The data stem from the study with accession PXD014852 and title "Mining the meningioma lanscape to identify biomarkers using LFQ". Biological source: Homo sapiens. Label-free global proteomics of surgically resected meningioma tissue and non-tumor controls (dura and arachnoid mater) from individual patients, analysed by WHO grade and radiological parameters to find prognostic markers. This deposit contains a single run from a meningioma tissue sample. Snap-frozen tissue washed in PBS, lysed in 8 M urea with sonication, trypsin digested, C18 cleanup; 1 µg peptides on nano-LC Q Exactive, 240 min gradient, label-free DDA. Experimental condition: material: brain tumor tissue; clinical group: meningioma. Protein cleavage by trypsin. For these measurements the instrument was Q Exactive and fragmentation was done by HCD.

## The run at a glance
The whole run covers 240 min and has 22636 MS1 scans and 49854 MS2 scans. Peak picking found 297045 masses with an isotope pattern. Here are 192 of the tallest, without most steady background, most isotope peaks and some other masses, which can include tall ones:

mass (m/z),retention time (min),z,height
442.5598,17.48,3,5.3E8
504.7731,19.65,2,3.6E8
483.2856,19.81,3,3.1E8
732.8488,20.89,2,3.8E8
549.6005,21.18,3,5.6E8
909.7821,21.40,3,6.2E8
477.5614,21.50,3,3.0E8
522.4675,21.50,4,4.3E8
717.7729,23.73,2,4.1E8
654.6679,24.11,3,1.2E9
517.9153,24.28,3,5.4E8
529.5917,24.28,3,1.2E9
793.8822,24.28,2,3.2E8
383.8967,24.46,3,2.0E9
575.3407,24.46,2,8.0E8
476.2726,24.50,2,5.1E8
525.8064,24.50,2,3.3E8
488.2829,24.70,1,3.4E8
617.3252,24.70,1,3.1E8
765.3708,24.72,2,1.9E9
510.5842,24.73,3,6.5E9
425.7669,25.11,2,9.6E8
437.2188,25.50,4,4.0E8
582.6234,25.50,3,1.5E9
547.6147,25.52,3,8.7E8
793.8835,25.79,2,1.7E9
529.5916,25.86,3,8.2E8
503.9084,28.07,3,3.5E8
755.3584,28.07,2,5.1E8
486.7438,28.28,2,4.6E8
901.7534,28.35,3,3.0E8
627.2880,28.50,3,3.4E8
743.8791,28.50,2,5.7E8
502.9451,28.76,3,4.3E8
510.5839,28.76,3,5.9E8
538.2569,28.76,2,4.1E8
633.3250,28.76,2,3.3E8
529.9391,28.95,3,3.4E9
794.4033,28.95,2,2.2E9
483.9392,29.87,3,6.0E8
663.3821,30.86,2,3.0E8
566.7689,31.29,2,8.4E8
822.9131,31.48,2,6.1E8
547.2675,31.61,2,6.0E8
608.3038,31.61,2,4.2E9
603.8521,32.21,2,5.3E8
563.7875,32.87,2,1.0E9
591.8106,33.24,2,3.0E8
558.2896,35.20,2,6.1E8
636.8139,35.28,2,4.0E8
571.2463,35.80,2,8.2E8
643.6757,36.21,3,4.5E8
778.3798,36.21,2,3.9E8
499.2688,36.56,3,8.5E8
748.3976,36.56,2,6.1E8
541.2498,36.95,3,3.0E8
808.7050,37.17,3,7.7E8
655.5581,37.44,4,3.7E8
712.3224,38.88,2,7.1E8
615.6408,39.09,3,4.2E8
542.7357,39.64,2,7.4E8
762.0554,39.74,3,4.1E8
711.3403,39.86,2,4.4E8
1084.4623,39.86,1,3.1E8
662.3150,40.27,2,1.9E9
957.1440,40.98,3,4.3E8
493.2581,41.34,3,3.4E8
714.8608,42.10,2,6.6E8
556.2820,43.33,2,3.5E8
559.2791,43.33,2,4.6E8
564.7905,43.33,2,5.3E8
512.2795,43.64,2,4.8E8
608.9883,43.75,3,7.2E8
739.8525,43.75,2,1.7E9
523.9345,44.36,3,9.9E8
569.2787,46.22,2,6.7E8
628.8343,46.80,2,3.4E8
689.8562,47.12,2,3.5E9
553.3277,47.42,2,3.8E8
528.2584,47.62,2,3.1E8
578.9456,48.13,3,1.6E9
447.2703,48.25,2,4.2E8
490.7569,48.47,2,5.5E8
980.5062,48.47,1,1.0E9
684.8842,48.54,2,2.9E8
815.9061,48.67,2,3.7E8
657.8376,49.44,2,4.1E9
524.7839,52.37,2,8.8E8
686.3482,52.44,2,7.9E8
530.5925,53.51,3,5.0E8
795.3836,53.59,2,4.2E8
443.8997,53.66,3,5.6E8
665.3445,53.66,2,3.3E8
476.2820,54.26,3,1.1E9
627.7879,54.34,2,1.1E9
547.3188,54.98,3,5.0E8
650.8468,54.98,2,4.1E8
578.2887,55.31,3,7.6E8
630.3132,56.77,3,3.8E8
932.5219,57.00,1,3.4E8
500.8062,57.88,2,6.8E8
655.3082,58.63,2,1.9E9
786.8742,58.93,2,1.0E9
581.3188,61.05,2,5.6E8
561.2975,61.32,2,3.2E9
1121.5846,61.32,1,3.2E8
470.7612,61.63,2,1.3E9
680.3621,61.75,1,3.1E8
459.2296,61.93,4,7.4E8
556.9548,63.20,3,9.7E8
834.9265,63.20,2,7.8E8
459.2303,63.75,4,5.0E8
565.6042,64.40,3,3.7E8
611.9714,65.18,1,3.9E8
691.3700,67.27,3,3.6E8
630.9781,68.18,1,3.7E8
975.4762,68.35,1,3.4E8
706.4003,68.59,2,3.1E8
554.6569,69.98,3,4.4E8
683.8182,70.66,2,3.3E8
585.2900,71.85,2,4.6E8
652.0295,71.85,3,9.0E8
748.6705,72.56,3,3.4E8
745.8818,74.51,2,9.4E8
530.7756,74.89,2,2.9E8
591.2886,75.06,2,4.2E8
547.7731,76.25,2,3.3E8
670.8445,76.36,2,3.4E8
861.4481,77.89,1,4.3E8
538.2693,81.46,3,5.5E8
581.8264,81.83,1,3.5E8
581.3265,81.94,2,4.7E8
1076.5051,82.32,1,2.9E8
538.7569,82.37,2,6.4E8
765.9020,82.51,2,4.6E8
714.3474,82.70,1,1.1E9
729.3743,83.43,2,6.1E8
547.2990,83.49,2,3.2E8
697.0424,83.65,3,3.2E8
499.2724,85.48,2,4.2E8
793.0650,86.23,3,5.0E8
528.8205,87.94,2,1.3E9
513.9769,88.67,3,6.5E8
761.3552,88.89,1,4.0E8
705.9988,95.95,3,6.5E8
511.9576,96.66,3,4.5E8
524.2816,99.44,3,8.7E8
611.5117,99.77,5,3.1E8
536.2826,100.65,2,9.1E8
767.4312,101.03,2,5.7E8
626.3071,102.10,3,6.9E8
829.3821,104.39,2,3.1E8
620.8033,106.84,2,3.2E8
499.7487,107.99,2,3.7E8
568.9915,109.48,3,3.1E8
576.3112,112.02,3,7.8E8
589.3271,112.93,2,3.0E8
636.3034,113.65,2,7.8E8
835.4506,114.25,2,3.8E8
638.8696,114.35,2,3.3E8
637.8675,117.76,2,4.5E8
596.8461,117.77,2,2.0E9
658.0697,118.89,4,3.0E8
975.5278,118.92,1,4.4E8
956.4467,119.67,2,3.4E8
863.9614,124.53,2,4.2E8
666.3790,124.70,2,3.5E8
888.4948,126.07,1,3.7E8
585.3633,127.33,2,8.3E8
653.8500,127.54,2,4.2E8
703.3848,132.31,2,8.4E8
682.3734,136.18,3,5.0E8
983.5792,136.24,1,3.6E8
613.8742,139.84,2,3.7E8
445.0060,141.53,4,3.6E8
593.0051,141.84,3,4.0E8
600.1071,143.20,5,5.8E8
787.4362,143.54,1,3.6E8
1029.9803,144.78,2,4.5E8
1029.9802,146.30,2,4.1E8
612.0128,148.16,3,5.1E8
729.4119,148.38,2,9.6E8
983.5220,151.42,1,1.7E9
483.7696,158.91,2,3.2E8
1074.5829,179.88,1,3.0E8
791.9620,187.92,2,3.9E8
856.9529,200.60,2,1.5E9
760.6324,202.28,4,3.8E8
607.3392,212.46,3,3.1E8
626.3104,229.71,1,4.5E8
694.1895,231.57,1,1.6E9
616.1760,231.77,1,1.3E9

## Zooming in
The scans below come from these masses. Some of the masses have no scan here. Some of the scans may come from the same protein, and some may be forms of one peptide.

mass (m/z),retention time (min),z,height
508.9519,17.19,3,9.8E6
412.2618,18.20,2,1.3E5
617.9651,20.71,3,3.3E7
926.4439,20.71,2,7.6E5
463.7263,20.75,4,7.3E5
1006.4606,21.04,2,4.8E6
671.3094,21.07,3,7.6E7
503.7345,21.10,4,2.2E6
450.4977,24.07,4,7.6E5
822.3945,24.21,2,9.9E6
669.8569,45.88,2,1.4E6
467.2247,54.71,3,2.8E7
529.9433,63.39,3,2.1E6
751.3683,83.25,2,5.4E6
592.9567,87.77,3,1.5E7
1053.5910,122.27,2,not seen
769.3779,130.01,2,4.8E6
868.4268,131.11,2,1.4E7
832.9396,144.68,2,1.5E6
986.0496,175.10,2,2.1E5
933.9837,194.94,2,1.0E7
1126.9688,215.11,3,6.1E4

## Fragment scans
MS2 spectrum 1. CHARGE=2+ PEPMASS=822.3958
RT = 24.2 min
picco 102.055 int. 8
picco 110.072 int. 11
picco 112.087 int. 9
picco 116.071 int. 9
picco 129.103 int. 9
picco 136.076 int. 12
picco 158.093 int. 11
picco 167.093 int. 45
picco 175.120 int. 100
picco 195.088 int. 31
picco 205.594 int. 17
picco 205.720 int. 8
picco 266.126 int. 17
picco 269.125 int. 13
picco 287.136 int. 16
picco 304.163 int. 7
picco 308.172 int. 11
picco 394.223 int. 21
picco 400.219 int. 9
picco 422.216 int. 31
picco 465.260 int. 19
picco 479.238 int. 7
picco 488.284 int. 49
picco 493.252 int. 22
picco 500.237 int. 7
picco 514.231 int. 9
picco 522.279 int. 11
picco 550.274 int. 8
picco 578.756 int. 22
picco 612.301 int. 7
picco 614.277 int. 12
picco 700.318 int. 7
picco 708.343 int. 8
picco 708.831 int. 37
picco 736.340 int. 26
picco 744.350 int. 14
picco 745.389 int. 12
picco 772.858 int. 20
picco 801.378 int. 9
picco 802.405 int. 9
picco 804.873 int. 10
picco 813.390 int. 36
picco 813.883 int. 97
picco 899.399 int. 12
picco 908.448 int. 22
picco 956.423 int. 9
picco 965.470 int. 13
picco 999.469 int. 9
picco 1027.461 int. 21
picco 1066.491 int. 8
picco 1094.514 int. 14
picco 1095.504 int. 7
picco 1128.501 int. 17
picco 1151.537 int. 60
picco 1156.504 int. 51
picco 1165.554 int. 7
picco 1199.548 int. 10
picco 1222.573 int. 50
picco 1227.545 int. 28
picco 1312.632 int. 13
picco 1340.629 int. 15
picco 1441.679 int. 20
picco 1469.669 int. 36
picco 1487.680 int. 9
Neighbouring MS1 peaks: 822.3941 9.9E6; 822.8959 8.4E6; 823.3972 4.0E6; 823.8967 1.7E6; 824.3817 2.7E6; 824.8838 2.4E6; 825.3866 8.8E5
Assigned peaks:
  110.072 immonium H
  129.103 y1-18
  136.076 immonium Y
  167.093 a2
  195.088 b2
  308.172 b3
  394.223 a4
  422.216 b4
  479.238 b5
  612.301 y6
  813.390 precursor-18^2+
  813.883 precursor-17^2+
  1066.491 y9
  1165.554 y10
  1222.573 y11
Candidate: GHLNGVYYQGGTYSK (weak, 50%)

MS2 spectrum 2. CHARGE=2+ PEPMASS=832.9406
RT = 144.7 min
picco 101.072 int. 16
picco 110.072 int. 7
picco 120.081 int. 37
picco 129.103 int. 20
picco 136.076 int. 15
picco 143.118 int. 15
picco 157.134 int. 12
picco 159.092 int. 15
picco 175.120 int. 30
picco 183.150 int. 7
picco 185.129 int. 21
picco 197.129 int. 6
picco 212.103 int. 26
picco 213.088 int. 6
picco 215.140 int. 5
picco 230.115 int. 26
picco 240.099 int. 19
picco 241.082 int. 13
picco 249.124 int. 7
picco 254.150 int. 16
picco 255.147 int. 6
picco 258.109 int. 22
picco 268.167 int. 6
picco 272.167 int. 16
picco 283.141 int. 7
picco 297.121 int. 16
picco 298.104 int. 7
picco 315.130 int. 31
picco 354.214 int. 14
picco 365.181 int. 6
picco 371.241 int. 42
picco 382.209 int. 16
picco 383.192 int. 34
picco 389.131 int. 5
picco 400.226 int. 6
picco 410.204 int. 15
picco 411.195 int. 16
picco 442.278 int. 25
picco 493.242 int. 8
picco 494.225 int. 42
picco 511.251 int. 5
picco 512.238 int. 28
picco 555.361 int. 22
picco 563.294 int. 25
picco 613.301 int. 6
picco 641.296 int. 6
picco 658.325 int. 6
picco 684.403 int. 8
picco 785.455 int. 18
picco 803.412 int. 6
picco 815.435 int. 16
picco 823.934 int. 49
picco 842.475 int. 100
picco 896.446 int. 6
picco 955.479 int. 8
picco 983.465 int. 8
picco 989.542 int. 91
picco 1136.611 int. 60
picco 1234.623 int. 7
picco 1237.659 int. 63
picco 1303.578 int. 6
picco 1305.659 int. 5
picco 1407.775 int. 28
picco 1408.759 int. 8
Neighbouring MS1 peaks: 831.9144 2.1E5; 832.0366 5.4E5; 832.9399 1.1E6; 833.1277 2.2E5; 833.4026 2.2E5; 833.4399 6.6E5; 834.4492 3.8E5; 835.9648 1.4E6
Assigned peaks:
  101.072 a1
  120.081 immonium F
  157.134 internal LA-28
  175.120 y1
  185.129 internal LA
  197.129 internal PV
  215.140 internal LT
  230.115 a2
  240.099 b2-18
  241.082 b2-17
  249.124 internal TF
  258.109 b2
  268.167 internal APV
  297.121 b3-18
  298.104 b3-17
  315.130 b3
  354.214 y3-17
  371.241 y3
  410.204 b4-18
  442.278 y4
  511.251 b5-18
  512.238 b5-17
  555.361 y5
  658.325 b6-18
  684.403 y6
  785.455 y7
  823.934 precursor-18^2+
  842.475 y8
  989.542 y9
  1136.611 y10
  1237.659 y11
  1407.775 y13
Candidate: QEGLTFFGTELAPVR (very strong, 99%)

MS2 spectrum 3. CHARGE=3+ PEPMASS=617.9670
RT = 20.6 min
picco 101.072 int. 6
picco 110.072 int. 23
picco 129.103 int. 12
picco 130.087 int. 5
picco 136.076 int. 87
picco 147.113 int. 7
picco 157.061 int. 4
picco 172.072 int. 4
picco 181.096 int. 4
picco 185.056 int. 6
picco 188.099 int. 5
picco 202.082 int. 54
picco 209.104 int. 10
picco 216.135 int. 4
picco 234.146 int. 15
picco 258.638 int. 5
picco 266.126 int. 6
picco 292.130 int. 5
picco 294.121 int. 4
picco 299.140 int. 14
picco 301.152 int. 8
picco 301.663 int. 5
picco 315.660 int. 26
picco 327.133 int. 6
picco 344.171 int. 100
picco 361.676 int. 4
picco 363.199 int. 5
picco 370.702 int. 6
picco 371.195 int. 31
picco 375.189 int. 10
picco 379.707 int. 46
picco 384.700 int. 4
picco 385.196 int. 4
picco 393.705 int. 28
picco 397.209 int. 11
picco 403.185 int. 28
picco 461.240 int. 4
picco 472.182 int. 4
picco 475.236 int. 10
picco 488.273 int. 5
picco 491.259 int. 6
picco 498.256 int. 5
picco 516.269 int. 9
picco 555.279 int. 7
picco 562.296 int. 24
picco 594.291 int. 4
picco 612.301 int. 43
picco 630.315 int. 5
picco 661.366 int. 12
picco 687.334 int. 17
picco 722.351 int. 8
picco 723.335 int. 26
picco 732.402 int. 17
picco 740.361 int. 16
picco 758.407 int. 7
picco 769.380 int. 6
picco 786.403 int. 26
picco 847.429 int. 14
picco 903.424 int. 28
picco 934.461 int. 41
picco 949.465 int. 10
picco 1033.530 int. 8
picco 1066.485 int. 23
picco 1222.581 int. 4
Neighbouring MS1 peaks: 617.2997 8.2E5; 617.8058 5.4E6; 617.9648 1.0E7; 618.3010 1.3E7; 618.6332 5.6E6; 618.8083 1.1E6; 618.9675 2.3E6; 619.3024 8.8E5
Assigned peaks:
  101.072 immonium Q
  110.072 immonium H
  129.103 y1-18
  130.087 y1-17
  136.076 immonium Y
  147.113 y1
  172.072 internal NG
  209.104 b2
  216.135 y2-18
  234.146 y2
  258.638 b5^2+
  266.126 b3
  292.130 internal YQ
  299.140 internal YY-28
  315.660 b6^2+
  327.133 internal YY
  344.171 b7^2+
  361.676 y7-18^2+
  375.189 a4
  384.700 b8-18^2+
  385.196 b8-17^2+
  393.705 b8^2+
  397.209 y3
  403.185 b4
  475.236 b9^2+
  488.273 a5
  498.256 y4
  516.269 b5
  555.279 y5
  594.291 y6-18
  612.301 y6
  630.315 b6
  687.334 b7
  722.351 y7-18
  723.335 y7-17
  740.361 y7
  758.407 a8
  769.380 b8-17
  786.403 b8
  903.424 y8
  949.465 b9
  1066.485 y9
  1222.581 y11
Candidate: HAGHLNGVYYQGGTYSK (very strong, 99%)

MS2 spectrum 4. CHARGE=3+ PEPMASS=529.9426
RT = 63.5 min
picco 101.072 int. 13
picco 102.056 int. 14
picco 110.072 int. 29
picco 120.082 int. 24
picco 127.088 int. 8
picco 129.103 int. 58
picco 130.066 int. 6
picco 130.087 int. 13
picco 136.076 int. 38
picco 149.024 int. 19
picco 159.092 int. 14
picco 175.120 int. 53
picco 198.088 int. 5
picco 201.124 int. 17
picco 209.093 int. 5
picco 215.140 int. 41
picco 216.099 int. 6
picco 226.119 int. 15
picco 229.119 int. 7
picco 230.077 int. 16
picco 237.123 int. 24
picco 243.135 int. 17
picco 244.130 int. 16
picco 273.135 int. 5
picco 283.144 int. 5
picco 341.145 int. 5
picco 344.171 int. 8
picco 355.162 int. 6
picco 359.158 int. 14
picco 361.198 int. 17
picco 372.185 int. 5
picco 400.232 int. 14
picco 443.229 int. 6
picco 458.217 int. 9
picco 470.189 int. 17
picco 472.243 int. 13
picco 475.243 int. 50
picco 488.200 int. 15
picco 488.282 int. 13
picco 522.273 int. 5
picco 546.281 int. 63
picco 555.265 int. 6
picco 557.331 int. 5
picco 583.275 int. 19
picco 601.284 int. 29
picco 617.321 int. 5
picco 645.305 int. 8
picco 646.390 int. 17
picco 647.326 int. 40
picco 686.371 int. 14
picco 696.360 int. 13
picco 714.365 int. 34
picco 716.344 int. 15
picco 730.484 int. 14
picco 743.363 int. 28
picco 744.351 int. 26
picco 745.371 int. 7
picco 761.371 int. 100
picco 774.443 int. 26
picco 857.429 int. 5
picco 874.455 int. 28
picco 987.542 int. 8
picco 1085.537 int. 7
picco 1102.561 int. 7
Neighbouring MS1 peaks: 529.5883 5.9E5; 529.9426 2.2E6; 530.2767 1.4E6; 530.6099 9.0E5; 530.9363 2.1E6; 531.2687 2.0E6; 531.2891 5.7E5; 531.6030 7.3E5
Assigned peaks:
  102.056 immonium E
  159.092 immonium W
  175.120 y1
  198.088 internal NT-18
  201.124 internal DL-28
  215.140 a2
  216.099 internal NT
  229.119 internal DL
  243.135 b2
  244.130 internal DK
  344.171 y2-17
  359.158 internal DKD
  361.198 y2
  372.185 y6-18^2+
  458.217 y3-17
  472.243 internal DKDL
  475.243 y3
  488.200 internal EDKD
  546.281 y4
  583.275 b5-18
  601.284 b5
  647.326 y5
  686.371 a6
  696.360 b6-18
  714.365 b6
  743.363 y6-18
  744.351 y6-17
  761.371 y6
  857.429 y7-17
  874.455 y7
  987.542 y8
  1085.537 y9-17
  1102.561 y9
Candidate: IEDKDLINTANWR (very strong, 99%)

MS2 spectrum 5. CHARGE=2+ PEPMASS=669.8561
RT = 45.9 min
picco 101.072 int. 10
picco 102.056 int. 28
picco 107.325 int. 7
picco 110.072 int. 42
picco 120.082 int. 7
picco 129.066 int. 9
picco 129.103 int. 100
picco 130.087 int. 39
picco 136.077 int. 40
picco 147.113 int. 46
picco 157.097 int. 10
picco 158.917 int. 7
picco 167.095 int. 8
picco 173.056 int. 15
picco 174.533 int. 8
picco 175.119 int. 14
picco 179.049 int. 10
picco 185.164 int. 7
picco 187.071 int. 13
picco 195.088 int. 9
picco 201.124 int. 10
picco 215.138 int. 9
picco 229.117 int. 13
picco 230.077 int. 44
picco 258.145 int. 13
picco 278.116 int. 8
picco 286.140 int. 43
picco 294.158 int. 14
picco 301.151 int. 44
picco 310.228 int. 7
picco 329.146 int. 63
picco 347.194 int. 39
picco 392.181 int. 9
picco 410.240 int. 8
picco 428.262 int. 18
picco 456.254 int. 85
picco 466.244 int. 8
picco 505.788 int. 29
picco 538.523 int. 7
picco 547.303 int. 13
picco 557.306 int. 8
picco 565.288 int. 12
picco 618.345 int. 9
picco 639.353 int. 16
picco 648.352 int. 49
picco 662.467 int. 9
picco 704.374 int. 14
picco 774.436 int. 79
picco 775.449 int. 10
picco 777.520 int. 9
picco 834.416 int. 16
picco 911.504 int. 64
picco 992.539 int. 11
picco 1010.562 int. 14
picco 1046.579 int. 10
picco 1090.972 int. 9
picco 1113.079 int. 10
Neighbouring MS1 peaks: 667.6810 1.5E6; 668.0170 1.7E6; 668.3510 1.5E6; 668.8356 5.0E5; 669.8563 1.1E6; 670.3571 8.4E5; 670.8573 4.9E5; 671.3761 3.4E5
Assigned peaks:
  102.056 immonium E
  110.072 immonium H
  129.103 y1-18
  130.087 y1-17
  147.113 y1
  157.097 internal GV
  167.095 internal HG-28
  173.056 b1
  195.088 internal HG
  201.124 internal TV
  230.077 b2
  258.145 y2-18
  294.158 internal VHG
  301.151 a3
  329.146 b3
  347.194 y3
  456.254 y9^2+
  505.788 y10^2+
  547.303 y5
  618.345 y6
  774.436 y8
  911.504 y9
  1010.562 y10
Candidate: [Carbamyl]-EGVVHGVATVAEK (strong, 90%)

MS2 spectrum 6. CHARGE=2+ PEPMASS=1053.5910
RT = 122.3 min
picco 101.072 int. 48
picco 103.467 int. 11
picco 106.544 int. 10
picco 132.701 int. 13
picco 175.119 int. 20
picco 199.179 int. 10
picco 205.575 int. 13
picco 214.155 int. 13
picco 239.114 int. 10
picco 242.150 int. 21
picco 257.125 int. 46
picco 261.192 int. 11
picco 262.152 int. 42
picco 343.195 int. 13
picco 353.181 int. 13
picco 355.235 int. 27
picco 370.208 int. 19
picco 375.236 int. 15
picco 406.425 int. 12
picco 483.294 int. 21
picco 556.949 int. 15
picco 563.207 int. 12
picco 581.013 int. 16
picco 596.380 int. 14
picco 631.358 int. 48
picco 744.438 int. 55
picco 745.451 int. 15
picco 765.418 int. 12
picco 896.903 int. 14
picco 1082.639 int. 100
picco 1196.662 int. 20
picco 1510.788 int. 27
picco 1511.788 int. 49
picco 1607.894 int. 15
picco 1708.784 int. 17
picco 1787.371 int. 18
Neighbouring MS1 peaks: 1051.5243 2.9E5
Assigned peaks:
  101.072 immonium Q
  175.119 y1
  199.179 a2
  214.155 internal LQ-28
  242.150 internal LQ
  257.125 internal QQ
  262.152 y2
  355.235 b3
  370.208 internal LQQ
  375.236 y3
  483.294 b4
  596.380 b5
  631.358 y5
  744.438 y6
  1082.639 y9
  1510.788 y13
  1511.788 y13 M+1
Candidate: LLQQLGQENPQLLQQISR (very strong, 99%)

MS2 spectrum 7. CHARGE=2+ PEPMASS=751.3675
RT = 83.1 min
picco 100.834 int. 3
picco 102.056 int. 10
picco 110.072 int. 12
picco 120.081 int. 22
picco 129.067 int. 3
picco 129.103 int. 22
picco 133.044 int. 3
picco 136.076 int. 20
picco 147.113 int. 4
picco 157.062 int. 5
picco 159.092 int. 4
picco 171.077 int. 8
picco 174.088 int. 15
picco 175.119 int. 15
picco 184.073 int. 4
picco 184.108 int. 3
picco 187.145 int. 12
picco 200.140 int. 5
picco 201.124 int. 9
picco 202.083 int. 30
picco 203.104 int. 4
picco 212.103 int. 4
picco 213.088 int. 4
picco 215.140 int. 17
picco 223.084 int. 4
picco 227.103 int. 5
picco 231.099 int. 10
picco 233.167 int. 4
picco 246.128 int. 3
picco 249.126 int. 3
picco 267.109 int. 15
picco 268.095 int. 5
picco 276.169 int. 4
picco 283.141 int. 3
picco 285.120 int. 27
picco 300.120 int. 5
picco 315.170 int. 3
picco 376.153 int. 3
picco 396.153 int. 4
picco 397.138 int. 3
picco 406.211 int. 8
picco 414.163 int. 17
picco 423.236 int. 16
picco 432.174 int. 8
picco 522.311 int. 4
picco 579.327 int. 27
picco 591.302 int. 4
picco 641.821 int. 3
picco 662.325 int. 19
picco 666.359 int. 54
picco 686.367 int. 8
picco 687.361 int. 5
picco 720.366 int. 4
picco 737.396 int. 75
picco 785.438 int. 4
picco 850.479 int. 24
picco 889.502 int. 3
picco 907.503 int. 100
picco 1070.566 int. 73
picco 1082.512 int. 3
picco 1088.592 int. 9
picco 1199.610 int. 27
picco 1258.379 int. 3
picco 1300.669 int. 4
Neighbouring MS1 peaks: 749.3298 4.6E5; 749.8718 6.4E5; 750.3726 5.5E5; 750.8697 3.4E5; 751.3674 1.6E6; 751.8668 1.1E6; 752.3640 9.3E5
Assigned peaks:
  102.056 immonium E
  120.081 immonium F
  136.076 immonium Y
  174.088 a2
  175.119 y1
  184.073 b2-18
  202.083 b2
  203.104 internal TE-28
  213.088 internal TE-18
  231.099 internal TE
  249.126 internal FT
  276.169 y2
  285.120 b3-18
  315.170 internal ASGV
  406.211 y3-17
  414.163 b4-18
  423.236 y3
  432.174 b4
  522.311 y4
  579.327 y5
  591.302 y11-18^2+
  641.821 y12-18^2+
  666.359 y6
  720.366 y7-17
  737.396 y7
  850.479 y8
  907.503 y9
  1070.566 y10
  1199.610 y11
  1300.669 y12
Candidate: NSTEYGLASGVFTR (very strong, 99%)

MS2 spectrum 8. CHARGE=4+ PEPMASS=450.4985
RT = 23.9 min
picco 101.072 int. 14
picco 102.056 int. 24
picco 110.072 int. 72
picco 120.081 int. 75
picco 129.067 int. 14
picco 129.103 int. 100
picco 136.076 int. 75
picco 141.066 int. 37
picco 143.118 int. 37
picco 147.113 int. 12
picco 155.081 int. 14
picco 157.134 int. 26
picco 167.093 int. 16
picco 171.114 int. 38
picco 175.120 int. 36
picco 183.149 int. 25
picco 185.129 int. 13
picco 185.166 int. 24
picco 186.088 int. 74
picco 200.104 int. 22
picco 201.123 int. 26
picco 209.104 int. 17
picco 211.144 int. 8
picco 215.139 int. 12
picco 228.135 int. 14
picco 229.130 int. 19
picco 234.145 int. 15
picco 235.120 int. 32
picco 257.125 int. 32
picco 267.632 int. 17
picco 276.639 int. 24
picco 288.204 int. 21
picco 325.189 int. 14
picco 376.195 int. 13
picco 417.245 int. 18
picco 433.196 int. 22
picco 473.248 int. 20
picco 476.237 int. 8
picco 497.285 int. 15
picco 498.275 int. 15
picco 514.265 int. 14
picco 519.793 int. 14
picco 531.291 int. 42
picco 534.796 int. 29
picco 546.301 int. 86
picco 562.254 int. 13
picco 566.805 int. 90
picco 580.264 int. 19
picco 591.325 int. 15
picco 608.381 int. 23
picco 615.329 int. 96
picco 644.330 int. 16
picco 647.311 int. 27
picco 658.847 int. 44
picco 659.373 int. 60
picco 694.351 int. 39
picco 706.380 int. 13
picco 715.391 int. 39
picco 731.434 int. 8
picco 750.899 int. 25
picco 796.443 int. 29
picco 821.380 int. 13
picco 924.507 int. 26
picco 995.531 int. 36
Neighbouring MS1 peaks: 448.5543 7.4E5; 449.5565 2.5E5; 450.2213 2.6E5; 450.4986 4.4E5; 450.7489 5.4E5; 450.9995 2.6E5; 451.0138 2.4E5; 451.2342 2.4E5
Assigned peaks:
  101.072 immonium Q
  110.072 immonium H
  129.067 internal GA
  143.118 a2
  157.134 internal AL-28
  171.114 b2
  175.120 y1
  185.129 internal AL
  186.088 internal NA
  200.104 internal AQ
  201.123 internal LS
  209.104 internal HA
  228.135 b3
  229.130 y2-17
  235.120 internal PH
  257.125 internal GGAA
  498.275 y9^2+
  546.301 y5
  566.805 y10^2+
  615.329 y11^2+
  658.847 y12^2+
  706.380 y13-18^2+
  715.391 y13^2+
  750.899 y14^2+
  796.443 y7
  924.507 y8
  995.531 y9
Candidate: IGGAALSPHAQHISVNAR (very strong, 99%)

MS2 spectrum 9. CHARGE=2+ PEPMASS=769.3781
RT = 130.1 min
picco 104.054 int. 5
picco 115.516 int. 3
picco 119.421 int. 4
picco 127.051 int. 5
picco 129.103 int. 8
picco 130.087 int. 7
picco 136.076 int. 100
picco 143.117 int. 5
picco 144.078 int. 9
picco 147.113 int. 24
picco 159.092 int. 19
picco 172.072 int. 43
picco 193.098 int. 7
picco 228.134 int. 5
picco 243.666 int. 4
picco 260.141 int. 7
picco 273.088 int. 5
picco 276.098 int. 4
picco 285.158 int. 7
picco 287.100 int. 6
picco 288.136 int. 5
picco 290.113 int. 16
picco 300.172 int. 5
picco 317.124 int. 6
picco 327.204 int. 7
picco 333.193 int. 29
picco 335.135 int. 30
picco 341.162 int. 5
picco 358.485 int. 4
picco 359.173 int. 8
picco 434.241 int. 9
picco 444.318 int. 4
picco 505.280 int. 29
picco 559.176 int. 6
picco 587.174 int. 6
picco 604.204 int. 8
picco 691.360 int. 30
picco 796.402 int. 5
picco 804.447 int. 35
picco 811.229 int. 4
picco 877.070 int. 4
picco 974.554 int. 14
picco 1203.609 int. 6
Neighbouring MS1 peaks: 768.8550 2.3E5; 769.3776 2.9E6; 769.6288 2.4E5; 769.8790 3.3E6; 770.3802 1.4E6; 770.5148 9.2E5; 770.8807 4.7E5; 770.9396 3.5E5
Assigned peaks:
  129.103 y1-18
  130.087 y1-17
  136.076 immonium Y
  144.078 a2
  147.113 y1
  159.092 immonium W
  172.072 b2
  260.141 internal TW-28
  285.158 internal NGI
  287.100 internal DNG
  288.136 internal TW
  300.172 internal IW
  317.124 b3-18
  333.193 y2
  335.135 b3
  341.162 internal WAT-18
  359.173 internal WAT
  434.241 y3
  505.280 y4
  604.204 b6-17
  691.360 y5
  804.447 y6
  974.554 y8
  1203.609 y10
Candidate: NGYDNGIIWATWK (very strong, 99%)

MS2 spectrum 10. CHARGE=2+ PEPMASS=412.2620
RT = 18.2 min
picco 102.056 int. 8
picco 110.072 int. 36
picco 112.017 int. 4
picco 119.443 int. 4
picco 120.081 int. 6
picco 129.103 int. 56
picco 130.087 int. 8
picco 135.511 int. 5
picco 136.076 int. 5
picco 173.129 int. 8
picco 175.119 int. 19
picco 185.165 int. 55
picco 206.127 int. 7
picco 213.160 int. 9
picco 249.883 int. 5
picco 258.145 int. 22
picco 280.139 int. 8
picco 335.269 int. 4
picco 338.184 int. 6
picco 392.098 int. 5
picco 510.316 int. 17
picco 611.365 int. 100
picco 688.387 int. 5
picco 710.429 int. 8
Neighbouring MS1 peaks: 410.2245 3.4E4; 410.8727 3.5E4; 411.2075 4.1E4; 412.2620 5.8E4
Assigned peaks:
  110.072 immonium H
  175.119 y1
  185.165 a2
  213.160 b2
  338.184 internal TVH
  510.316 y4
  611.365 y5
  710.429 y6
Candidate: LVTVHVR (strong, 95%)

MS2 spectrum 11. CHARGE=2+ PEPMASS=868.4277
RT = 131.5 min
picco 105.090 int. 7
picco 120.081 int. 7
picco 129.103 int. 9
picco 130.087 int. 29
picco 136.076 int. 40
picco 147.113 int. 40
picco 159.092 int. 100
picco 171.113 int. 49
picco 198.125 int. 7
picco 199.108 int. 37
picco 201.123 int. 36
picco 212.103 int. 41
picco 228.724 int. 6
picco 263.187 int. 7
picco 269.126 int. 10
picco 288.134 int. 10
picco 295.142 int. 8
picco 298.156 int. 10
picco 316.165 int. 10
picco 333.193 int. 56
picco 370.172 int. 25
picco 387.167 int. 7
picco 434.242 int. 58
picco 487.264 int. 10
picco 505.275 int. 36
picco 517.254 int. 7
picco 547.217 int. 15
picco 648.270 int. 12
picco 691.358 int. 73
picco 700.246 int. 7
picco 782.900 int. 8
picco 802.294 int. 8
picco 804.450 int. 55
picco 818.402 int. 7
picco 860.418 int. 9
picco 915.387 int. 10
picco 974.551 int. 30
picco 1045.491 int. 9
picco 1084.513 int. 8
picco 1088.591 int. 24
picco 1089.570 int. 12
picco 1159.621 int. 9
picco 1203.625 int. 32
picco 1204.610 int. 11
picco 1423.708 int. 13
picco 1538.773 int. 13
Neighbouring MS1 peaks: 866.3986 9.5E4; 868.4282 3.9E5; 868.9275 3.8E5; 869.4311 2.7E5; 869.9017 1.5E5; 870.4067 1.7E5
Against scan 9, the neutral mass is about 198.10 Da heavier. Recurring here: scan 9's y1, y2, y3, y4, y5, y6, y8 and y10. Moved by the same mass: scan 9's b2 to 370.172 (b4 here).
Assigned peaks:
  129.103 y1-18
  130.087 y1-17
  136.076 immonium Y
  147.113 y1
  159.092 immonium W
  171.113 a2
  199.108 b2
  212.103 internal PN
  269.126 internal PNG
  288.134 internal TW
  295.142 b3-18
  316.165 y2-17
  333.193 y2
  370.172 b4
  434.242 y3
  487.264 y4-18
  505.275 y4
  547.217 internal PNGYD
  648.270 b6
  691.358 y5
  802.294 b8-17
  804.450 y6
  915.387 b9-17
  974.551 y8
  1045.491 b10
  1088.591 y9
  1203.625 y10
  1423.708 y12
Candidate: TPNGYDNGIIWATWK (very strong, 99%)

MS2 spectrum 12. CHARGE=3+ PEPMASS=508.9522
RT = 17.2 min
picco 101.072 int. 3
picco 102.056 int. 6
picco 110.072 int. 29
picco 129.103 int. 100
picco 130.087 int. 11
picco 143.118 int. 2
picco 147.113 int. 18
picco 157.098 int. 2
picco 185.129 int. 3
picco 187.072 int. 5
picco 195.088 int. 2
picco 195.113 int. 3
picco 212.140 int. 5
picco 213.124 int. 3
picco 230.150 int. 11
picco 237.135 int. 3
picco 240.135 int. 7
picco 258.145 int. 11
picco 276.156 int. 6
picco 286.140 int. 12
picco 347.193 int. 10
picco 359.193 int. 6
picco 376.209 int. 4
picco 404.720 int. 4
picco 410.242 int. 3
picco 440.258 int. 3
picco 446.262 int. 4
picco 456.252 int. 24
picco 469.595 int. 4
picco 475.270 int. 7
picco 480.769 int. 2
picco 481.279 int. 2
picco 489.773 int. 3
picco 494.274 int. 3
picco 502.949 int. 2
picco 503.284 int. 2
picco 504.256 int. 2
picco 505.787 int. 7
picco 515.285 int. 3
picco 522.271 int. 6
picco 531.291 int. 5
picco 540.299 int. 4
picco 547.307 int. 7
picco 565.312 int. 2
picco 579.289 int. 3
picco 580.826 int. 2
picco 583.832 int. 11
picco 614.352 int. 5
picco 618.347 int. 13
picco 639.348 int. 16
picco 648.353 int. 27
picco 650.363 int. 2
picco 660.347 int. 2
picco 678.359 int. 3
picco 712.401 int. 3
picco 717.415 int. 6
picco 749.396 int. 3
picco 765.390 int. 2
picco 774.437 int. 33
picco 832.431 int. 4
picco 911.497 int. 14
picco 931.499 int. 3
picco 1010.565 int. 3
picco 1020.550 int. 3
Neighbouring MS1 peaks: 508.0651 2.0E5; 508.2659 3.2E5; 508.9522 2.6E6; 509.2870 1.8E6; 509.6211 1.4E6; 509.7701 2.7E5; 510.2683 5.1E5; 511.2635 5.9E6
Compared with scan 5, this peptide measures about 186.14 Da heavier. Shared peaks include scan 5's y3, y5, y6, y8, y9, y9^2+, y10 and y10^2+. Shifted by that mass: scan 5's b1 to 359.193 (b3 here), b3 to 515.285 (b5 here).
Assigned peaks:
  102.056 immonium E
  110.072 immonium H
  129.103 y1-18
  130.087 y1-17
  147.113 y1
  157.098 internal GV
  187.072 internal EG
  195.088 internal HG
  212.140 b2-18
  213.124 b2-17
  230.150 b2
  237.135 internal VH
  258.145 b5^2+
  276.156 y2
  286.140 internal EGV
  347.193 y3
  359.193 b3
  376.209 b7^2+
  404.720 b8^2+
  446.262 y4
  456.252 y9^2+
  475.270 y14^3+
  480.769 b10-18^2+
  489.773 b10^2+
  502.949 precursor-18^3+
  503.284 precursor-18^3+ M+1
  505.787 y10^2+
  515.285 b5
  531.291 b11-18^2+
  540.299 b11^2+
  547.307 y5
  580.826 b12-18^2+
  583.832 y12^2+
  614.352 b6
  618.347 y6
  639.348 y13-18^2+
  648.353 y13^2+
  712.401 y14^2+
  717.415 y7
  774.437 y8
  911.497 y9
  1010.565 y10
Candidate: TKEGVVHGVATVAEK (very strong, 99%)

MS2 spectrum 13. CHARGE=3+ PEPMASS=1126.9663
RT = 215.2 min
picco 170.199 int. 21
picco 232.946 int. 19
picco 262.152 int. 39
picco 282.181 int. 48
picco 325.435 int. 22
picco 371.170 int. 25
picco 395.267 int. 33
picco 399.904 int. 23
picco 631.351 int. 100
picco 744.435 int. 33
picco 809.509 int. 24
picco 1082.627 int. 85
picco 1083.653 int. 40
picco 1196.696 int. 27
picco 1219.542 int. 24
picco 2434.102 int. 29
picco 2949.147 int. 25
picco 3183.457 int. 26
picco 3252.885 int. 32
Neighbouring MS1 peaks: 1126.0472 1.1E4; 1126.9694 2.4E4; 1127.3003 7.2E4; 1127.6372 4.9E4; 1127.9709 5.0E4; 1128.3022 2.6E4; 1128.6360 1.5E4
Relative to scan 6, the neutral mass is about 1272.71 Da heavier. The peaks in common include that scan's y2, y5, y6 and y9.
Assigned peaks:
  262.152 y2
  282.181 internal PAL
  371.170 internal QQN
  395.267 internal PALL
  631.351 y5
  744.435 y6
  1082.627 y9
Candidate: QVIQQNPALLPALLQQLGQENPQLLQQISR (weak, 60%)

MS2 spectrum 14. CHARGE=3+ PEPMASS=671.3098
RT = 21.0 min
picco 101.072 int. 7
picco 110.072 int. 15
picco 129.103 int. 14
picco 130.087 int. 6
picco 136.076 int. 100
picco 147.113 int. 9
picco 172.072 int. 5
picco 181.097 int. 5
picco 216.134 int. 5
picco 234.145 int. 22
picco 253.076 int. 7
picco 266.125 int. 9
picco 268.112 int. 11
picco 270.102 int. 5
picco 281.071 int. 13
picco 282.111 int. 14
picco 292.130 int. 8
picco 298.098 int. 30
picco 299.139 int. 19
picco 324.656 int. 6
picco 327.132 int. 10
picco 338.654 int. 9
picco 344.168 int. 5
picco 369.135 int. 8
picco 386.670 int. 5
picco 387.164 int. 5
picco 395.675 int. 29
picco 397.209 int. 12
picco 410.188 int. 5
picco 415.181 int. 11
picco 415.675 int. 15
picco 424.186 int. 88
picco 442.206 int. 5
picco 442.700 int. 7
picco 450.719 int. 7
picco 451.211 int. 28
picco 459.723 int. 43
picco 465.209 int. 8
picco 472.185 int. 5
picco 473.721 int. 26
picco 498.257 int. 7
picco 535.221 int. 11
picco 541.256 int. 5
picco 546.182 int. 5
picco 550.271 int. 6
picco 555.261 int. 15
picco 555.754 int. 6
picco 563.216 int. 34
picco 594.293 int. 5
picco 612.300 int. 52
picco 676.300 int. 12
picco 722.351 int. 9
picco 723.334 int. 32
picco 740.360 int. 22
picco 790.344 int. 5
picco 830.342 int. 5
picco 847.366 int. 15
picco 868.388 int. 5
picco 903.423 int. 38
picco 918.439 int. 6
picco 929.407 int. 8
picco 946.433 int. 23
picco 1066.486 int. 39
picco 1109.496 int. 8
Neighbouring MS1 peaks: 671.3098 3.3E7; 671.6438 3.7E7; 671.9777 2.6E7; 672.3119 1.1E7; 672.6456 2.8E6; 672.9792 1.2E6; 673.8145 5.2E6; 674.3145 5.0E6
Relative to scan 3, this peptide measures about 160.03 Da heavier. The peaks in common include that scan's y1, y2, y3, y4, y6, y7, y8 and y9. Moved by the same mass, divided by the ion's charge: that scan's b2 to 369.135 (b3 here), b4 to 563.216 (b5 here), b5 to 676.300 (b6 here), b5^2+ to 338.654 (b6^2+ here), b6 to 790.344 (b7 here).
Assigned peaks:
  101.072 immonium Q
  110.072 immonium H
  129.103 y1-18
  130.087 y1-17
  136.076 immonium Y
  147.113 y1
  172.072 internal NG
  216.134 y2-18
  234.145 y2
  266.125 internal HAG
  270.102 a2
  282.111 b5^2+
  292.130 internal YQ
  298.098 b2
  299.139 internal YY-28
  327.132 internal YY
  338.654 b6^2+
  369.135 b3
  386.670 b7-18^2+
  387.164 b7-17^2+
  395.675 b7^2+
  397.209 y3
  415.181 b8-18^2+
  415.675 b8-17^2+
  424.186 b8^2+
  465.209 b9-17^2+
  473.721 b9^2+
  498.257 y4
  535.221 a5
  563.216 b5
  594.293 y6-18
  612.300 y6
  676.300 b6
  722.351 y7-18
  723.334 y7-17
  740.360 y7
  790.344 b7
  830.342 b8-17
  847.366 b8
  903.423 y8
  918.439 a9
  929.407 b9-17
  946.433 b9
  1066.486 y9
  1109.496 b10
Candidate: C[Carbamidomethyl]HAGHLNGVYYQGGTYSK (very strong, 99%)

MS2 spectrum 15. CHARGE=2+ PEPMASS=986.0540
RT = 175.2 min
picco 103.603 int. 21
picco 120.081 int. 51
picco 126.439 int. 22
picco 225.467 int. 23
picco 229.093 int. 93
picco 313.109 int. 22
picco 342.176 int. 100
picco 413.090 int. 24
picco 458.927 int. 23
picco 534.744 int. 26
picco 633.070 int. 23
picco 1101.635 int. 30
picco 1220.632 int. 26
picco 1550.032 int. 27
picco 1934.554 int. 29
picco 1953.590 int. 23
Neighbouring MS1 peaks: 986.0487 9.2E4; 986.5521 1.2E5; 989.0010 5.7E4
Assigned peaks:
  120.081 immonium F
  229.093 b2
  342.176 b3
  1101.635 y11
Candidate: NNIISTVQPGAFLGLGELK (weak, 60%)

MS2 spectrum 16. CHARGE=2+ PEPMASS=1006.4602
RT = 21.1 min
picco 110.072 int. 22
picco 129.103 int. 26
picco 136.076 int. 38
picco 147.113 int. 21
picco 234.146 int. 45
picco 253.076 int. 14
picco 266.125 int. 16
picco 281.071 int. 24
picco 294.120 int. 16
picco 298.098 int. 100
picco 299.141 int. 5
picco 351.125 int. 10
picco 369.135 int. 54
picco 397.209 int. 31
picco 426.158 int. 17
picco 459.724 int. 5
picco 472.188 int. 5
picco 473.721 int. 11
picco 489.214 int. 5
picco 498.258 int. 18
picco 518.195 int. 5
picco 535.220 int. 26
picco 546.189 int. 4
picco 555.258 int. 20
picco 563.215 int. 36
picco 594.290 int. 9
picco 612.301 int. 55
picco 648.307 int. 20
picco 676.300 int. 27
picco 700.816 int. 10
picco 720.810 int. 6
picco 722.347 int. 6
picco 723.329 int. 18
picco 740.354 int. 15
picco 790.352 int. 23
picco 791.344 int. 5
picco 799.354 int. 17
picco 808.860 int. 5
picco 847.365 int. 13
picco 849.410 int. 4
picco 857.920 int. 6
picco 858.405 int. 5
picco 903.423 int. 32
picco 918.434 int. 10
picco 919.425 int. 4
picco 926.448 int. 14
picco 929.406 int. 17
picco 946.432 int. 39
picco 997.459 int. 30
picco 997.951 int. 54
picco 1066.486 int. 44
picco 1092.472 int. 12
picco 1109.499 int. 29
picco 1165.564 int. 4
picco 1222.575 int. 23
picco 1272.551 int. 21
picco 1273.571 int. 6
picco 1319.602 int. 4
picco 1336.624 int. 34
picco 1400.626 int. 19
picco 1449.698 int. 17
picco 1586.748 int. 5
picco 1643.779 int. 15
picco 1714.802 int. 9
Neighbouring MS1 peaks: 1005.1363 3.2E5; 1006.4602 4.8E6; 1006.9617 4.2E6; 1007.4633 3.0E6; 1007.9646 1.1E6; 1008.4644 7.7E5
The same neutral mass as scan 14, in a different charge state and at about the same time. The peaks in common include that scan's y1, y2, y3, y4, y6, y7, y8 and y9.
Assigned peaks:
  110.072 immonium H
  129.103 y1-18
  136.076 immonium Y
  147.113 y1
  234.146 y2
  266.125 internal HAG
  298.098 b2
  351.125 b3-18
  369.135 b3
  397.209 y3
  426.158 b4
  473.721 b9^2+
  498.258 y4
  535.220 a5
  555.258 b10^2+
  563.215 b5
  594.290 y6-18
  612.301 y6
  648.307 a6
  676.300 b6
  700.816 b12^2+
  720.810 b13-17^2+
  722.347 y7-18
  723.329 y7-17
  740.354 y7
  790.352 b7
  799.354 b15-18^2+
  847.365 b8
  849.410 y16-17^2+
  857.920 y16^2+
  903.423 y8
  918.434 a9
  926.448 y17^2+
  929.406 b9-17
  946.432 b9
  997.459 precursor-18^2+
  997.951 precursor-17^2+
  1066.486 y9
  1092.472 b10-17
  1109.499 b10
  1165.564 y10
  1222.575 y11
  1272.551 b11
  1319.602 y12-17
  1336.624 y12
  1400.626 b12
  1449.698 y13
  1586.748 y14
  1643.779 y15
  1714.802 y16
Candidate: C[Carbamidomethyl]HAGHLNGVYYQGGTYSK (very strong, 99%)

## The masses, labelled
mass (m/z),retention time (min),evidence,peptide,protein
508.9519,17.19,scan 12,TKEGVVHGVATVAEK,SNCA
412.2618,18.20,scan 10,LVTVHVR,"DSC3, a contaminant"
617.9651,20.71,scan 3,HAGHLNGVYYQGGTYSK,FGG
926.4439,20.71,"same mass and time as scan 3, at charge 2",HAGHLNGVYYQGGTYSK,FGG
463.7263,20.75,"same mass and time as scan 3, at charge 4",HAGHLNGVYYQGGTYSK,FGG
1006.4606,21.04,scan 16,C[Carbamidomethyl]HAGHLNGVYYQGGTYSK,FGG
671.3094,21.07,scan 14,C[Carbamidomethyl]HAGHLNGVYYQGGTYSK,FGG
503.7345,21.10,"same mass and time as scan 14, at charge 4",C[Carbamidomethyl]HAGHLNGVYYQGGTYSK,FGG
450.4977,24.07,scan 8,IGGAALSPHAQHISVNAR,ADGRA2
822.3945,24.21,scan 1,GHLNGVYYQGGTYSK (only a guess),"FGG, if the peptide is right"
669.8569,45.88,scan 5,[Carbamyl]-EGVVHGVATVAEK,SNCA
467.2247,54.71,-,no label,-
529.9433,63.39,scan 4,IEDKDLINTANWR,"DSC3, a contaminant"
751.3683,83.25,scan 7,NSTEYGLASGVFTR,ALDH1L2
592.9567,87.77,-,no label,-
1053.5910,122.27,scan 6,LLQQLGQENPQLLQQISR,RAD23A
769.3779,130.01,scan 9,NGYDNGIIWATWK,FGG
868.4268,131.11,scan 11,TPNGYDNGIIWATWK,FGG
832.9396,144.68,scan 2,QEGLTFFGTELAPVR,PBXIP1
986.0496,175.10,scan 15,NNIISTVQPGAFLGLGELK (uncertain),"ADGRA2, if the peptide is right"
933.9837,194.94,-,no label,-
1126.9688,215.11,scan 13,QVIQQNPALLPALLQQLGQENPQLLQQISR (uncertain),"RAD23A, if the peptide is right"

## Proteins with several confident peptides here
- Scans 3, 9, 11, 14 and 16: 4 peptides of Fibrinogen gamma chain (FGG, P02679). These scans cover residues 365-382 and 385-399 of its 453 residues. Scan 1 may belong here too.
- Scans 4 and 10: 2 peptides of Desmocollin-3 (DSC3, Q14574), a common contaminant. These scans cover residues 378-390 and 457-463 of its 896 residues.
- Scans 5 and 12: 2 peptides of Alpha-synuclein (SNCA, P37840). These scans cover residues 44-58 of its 140 residues.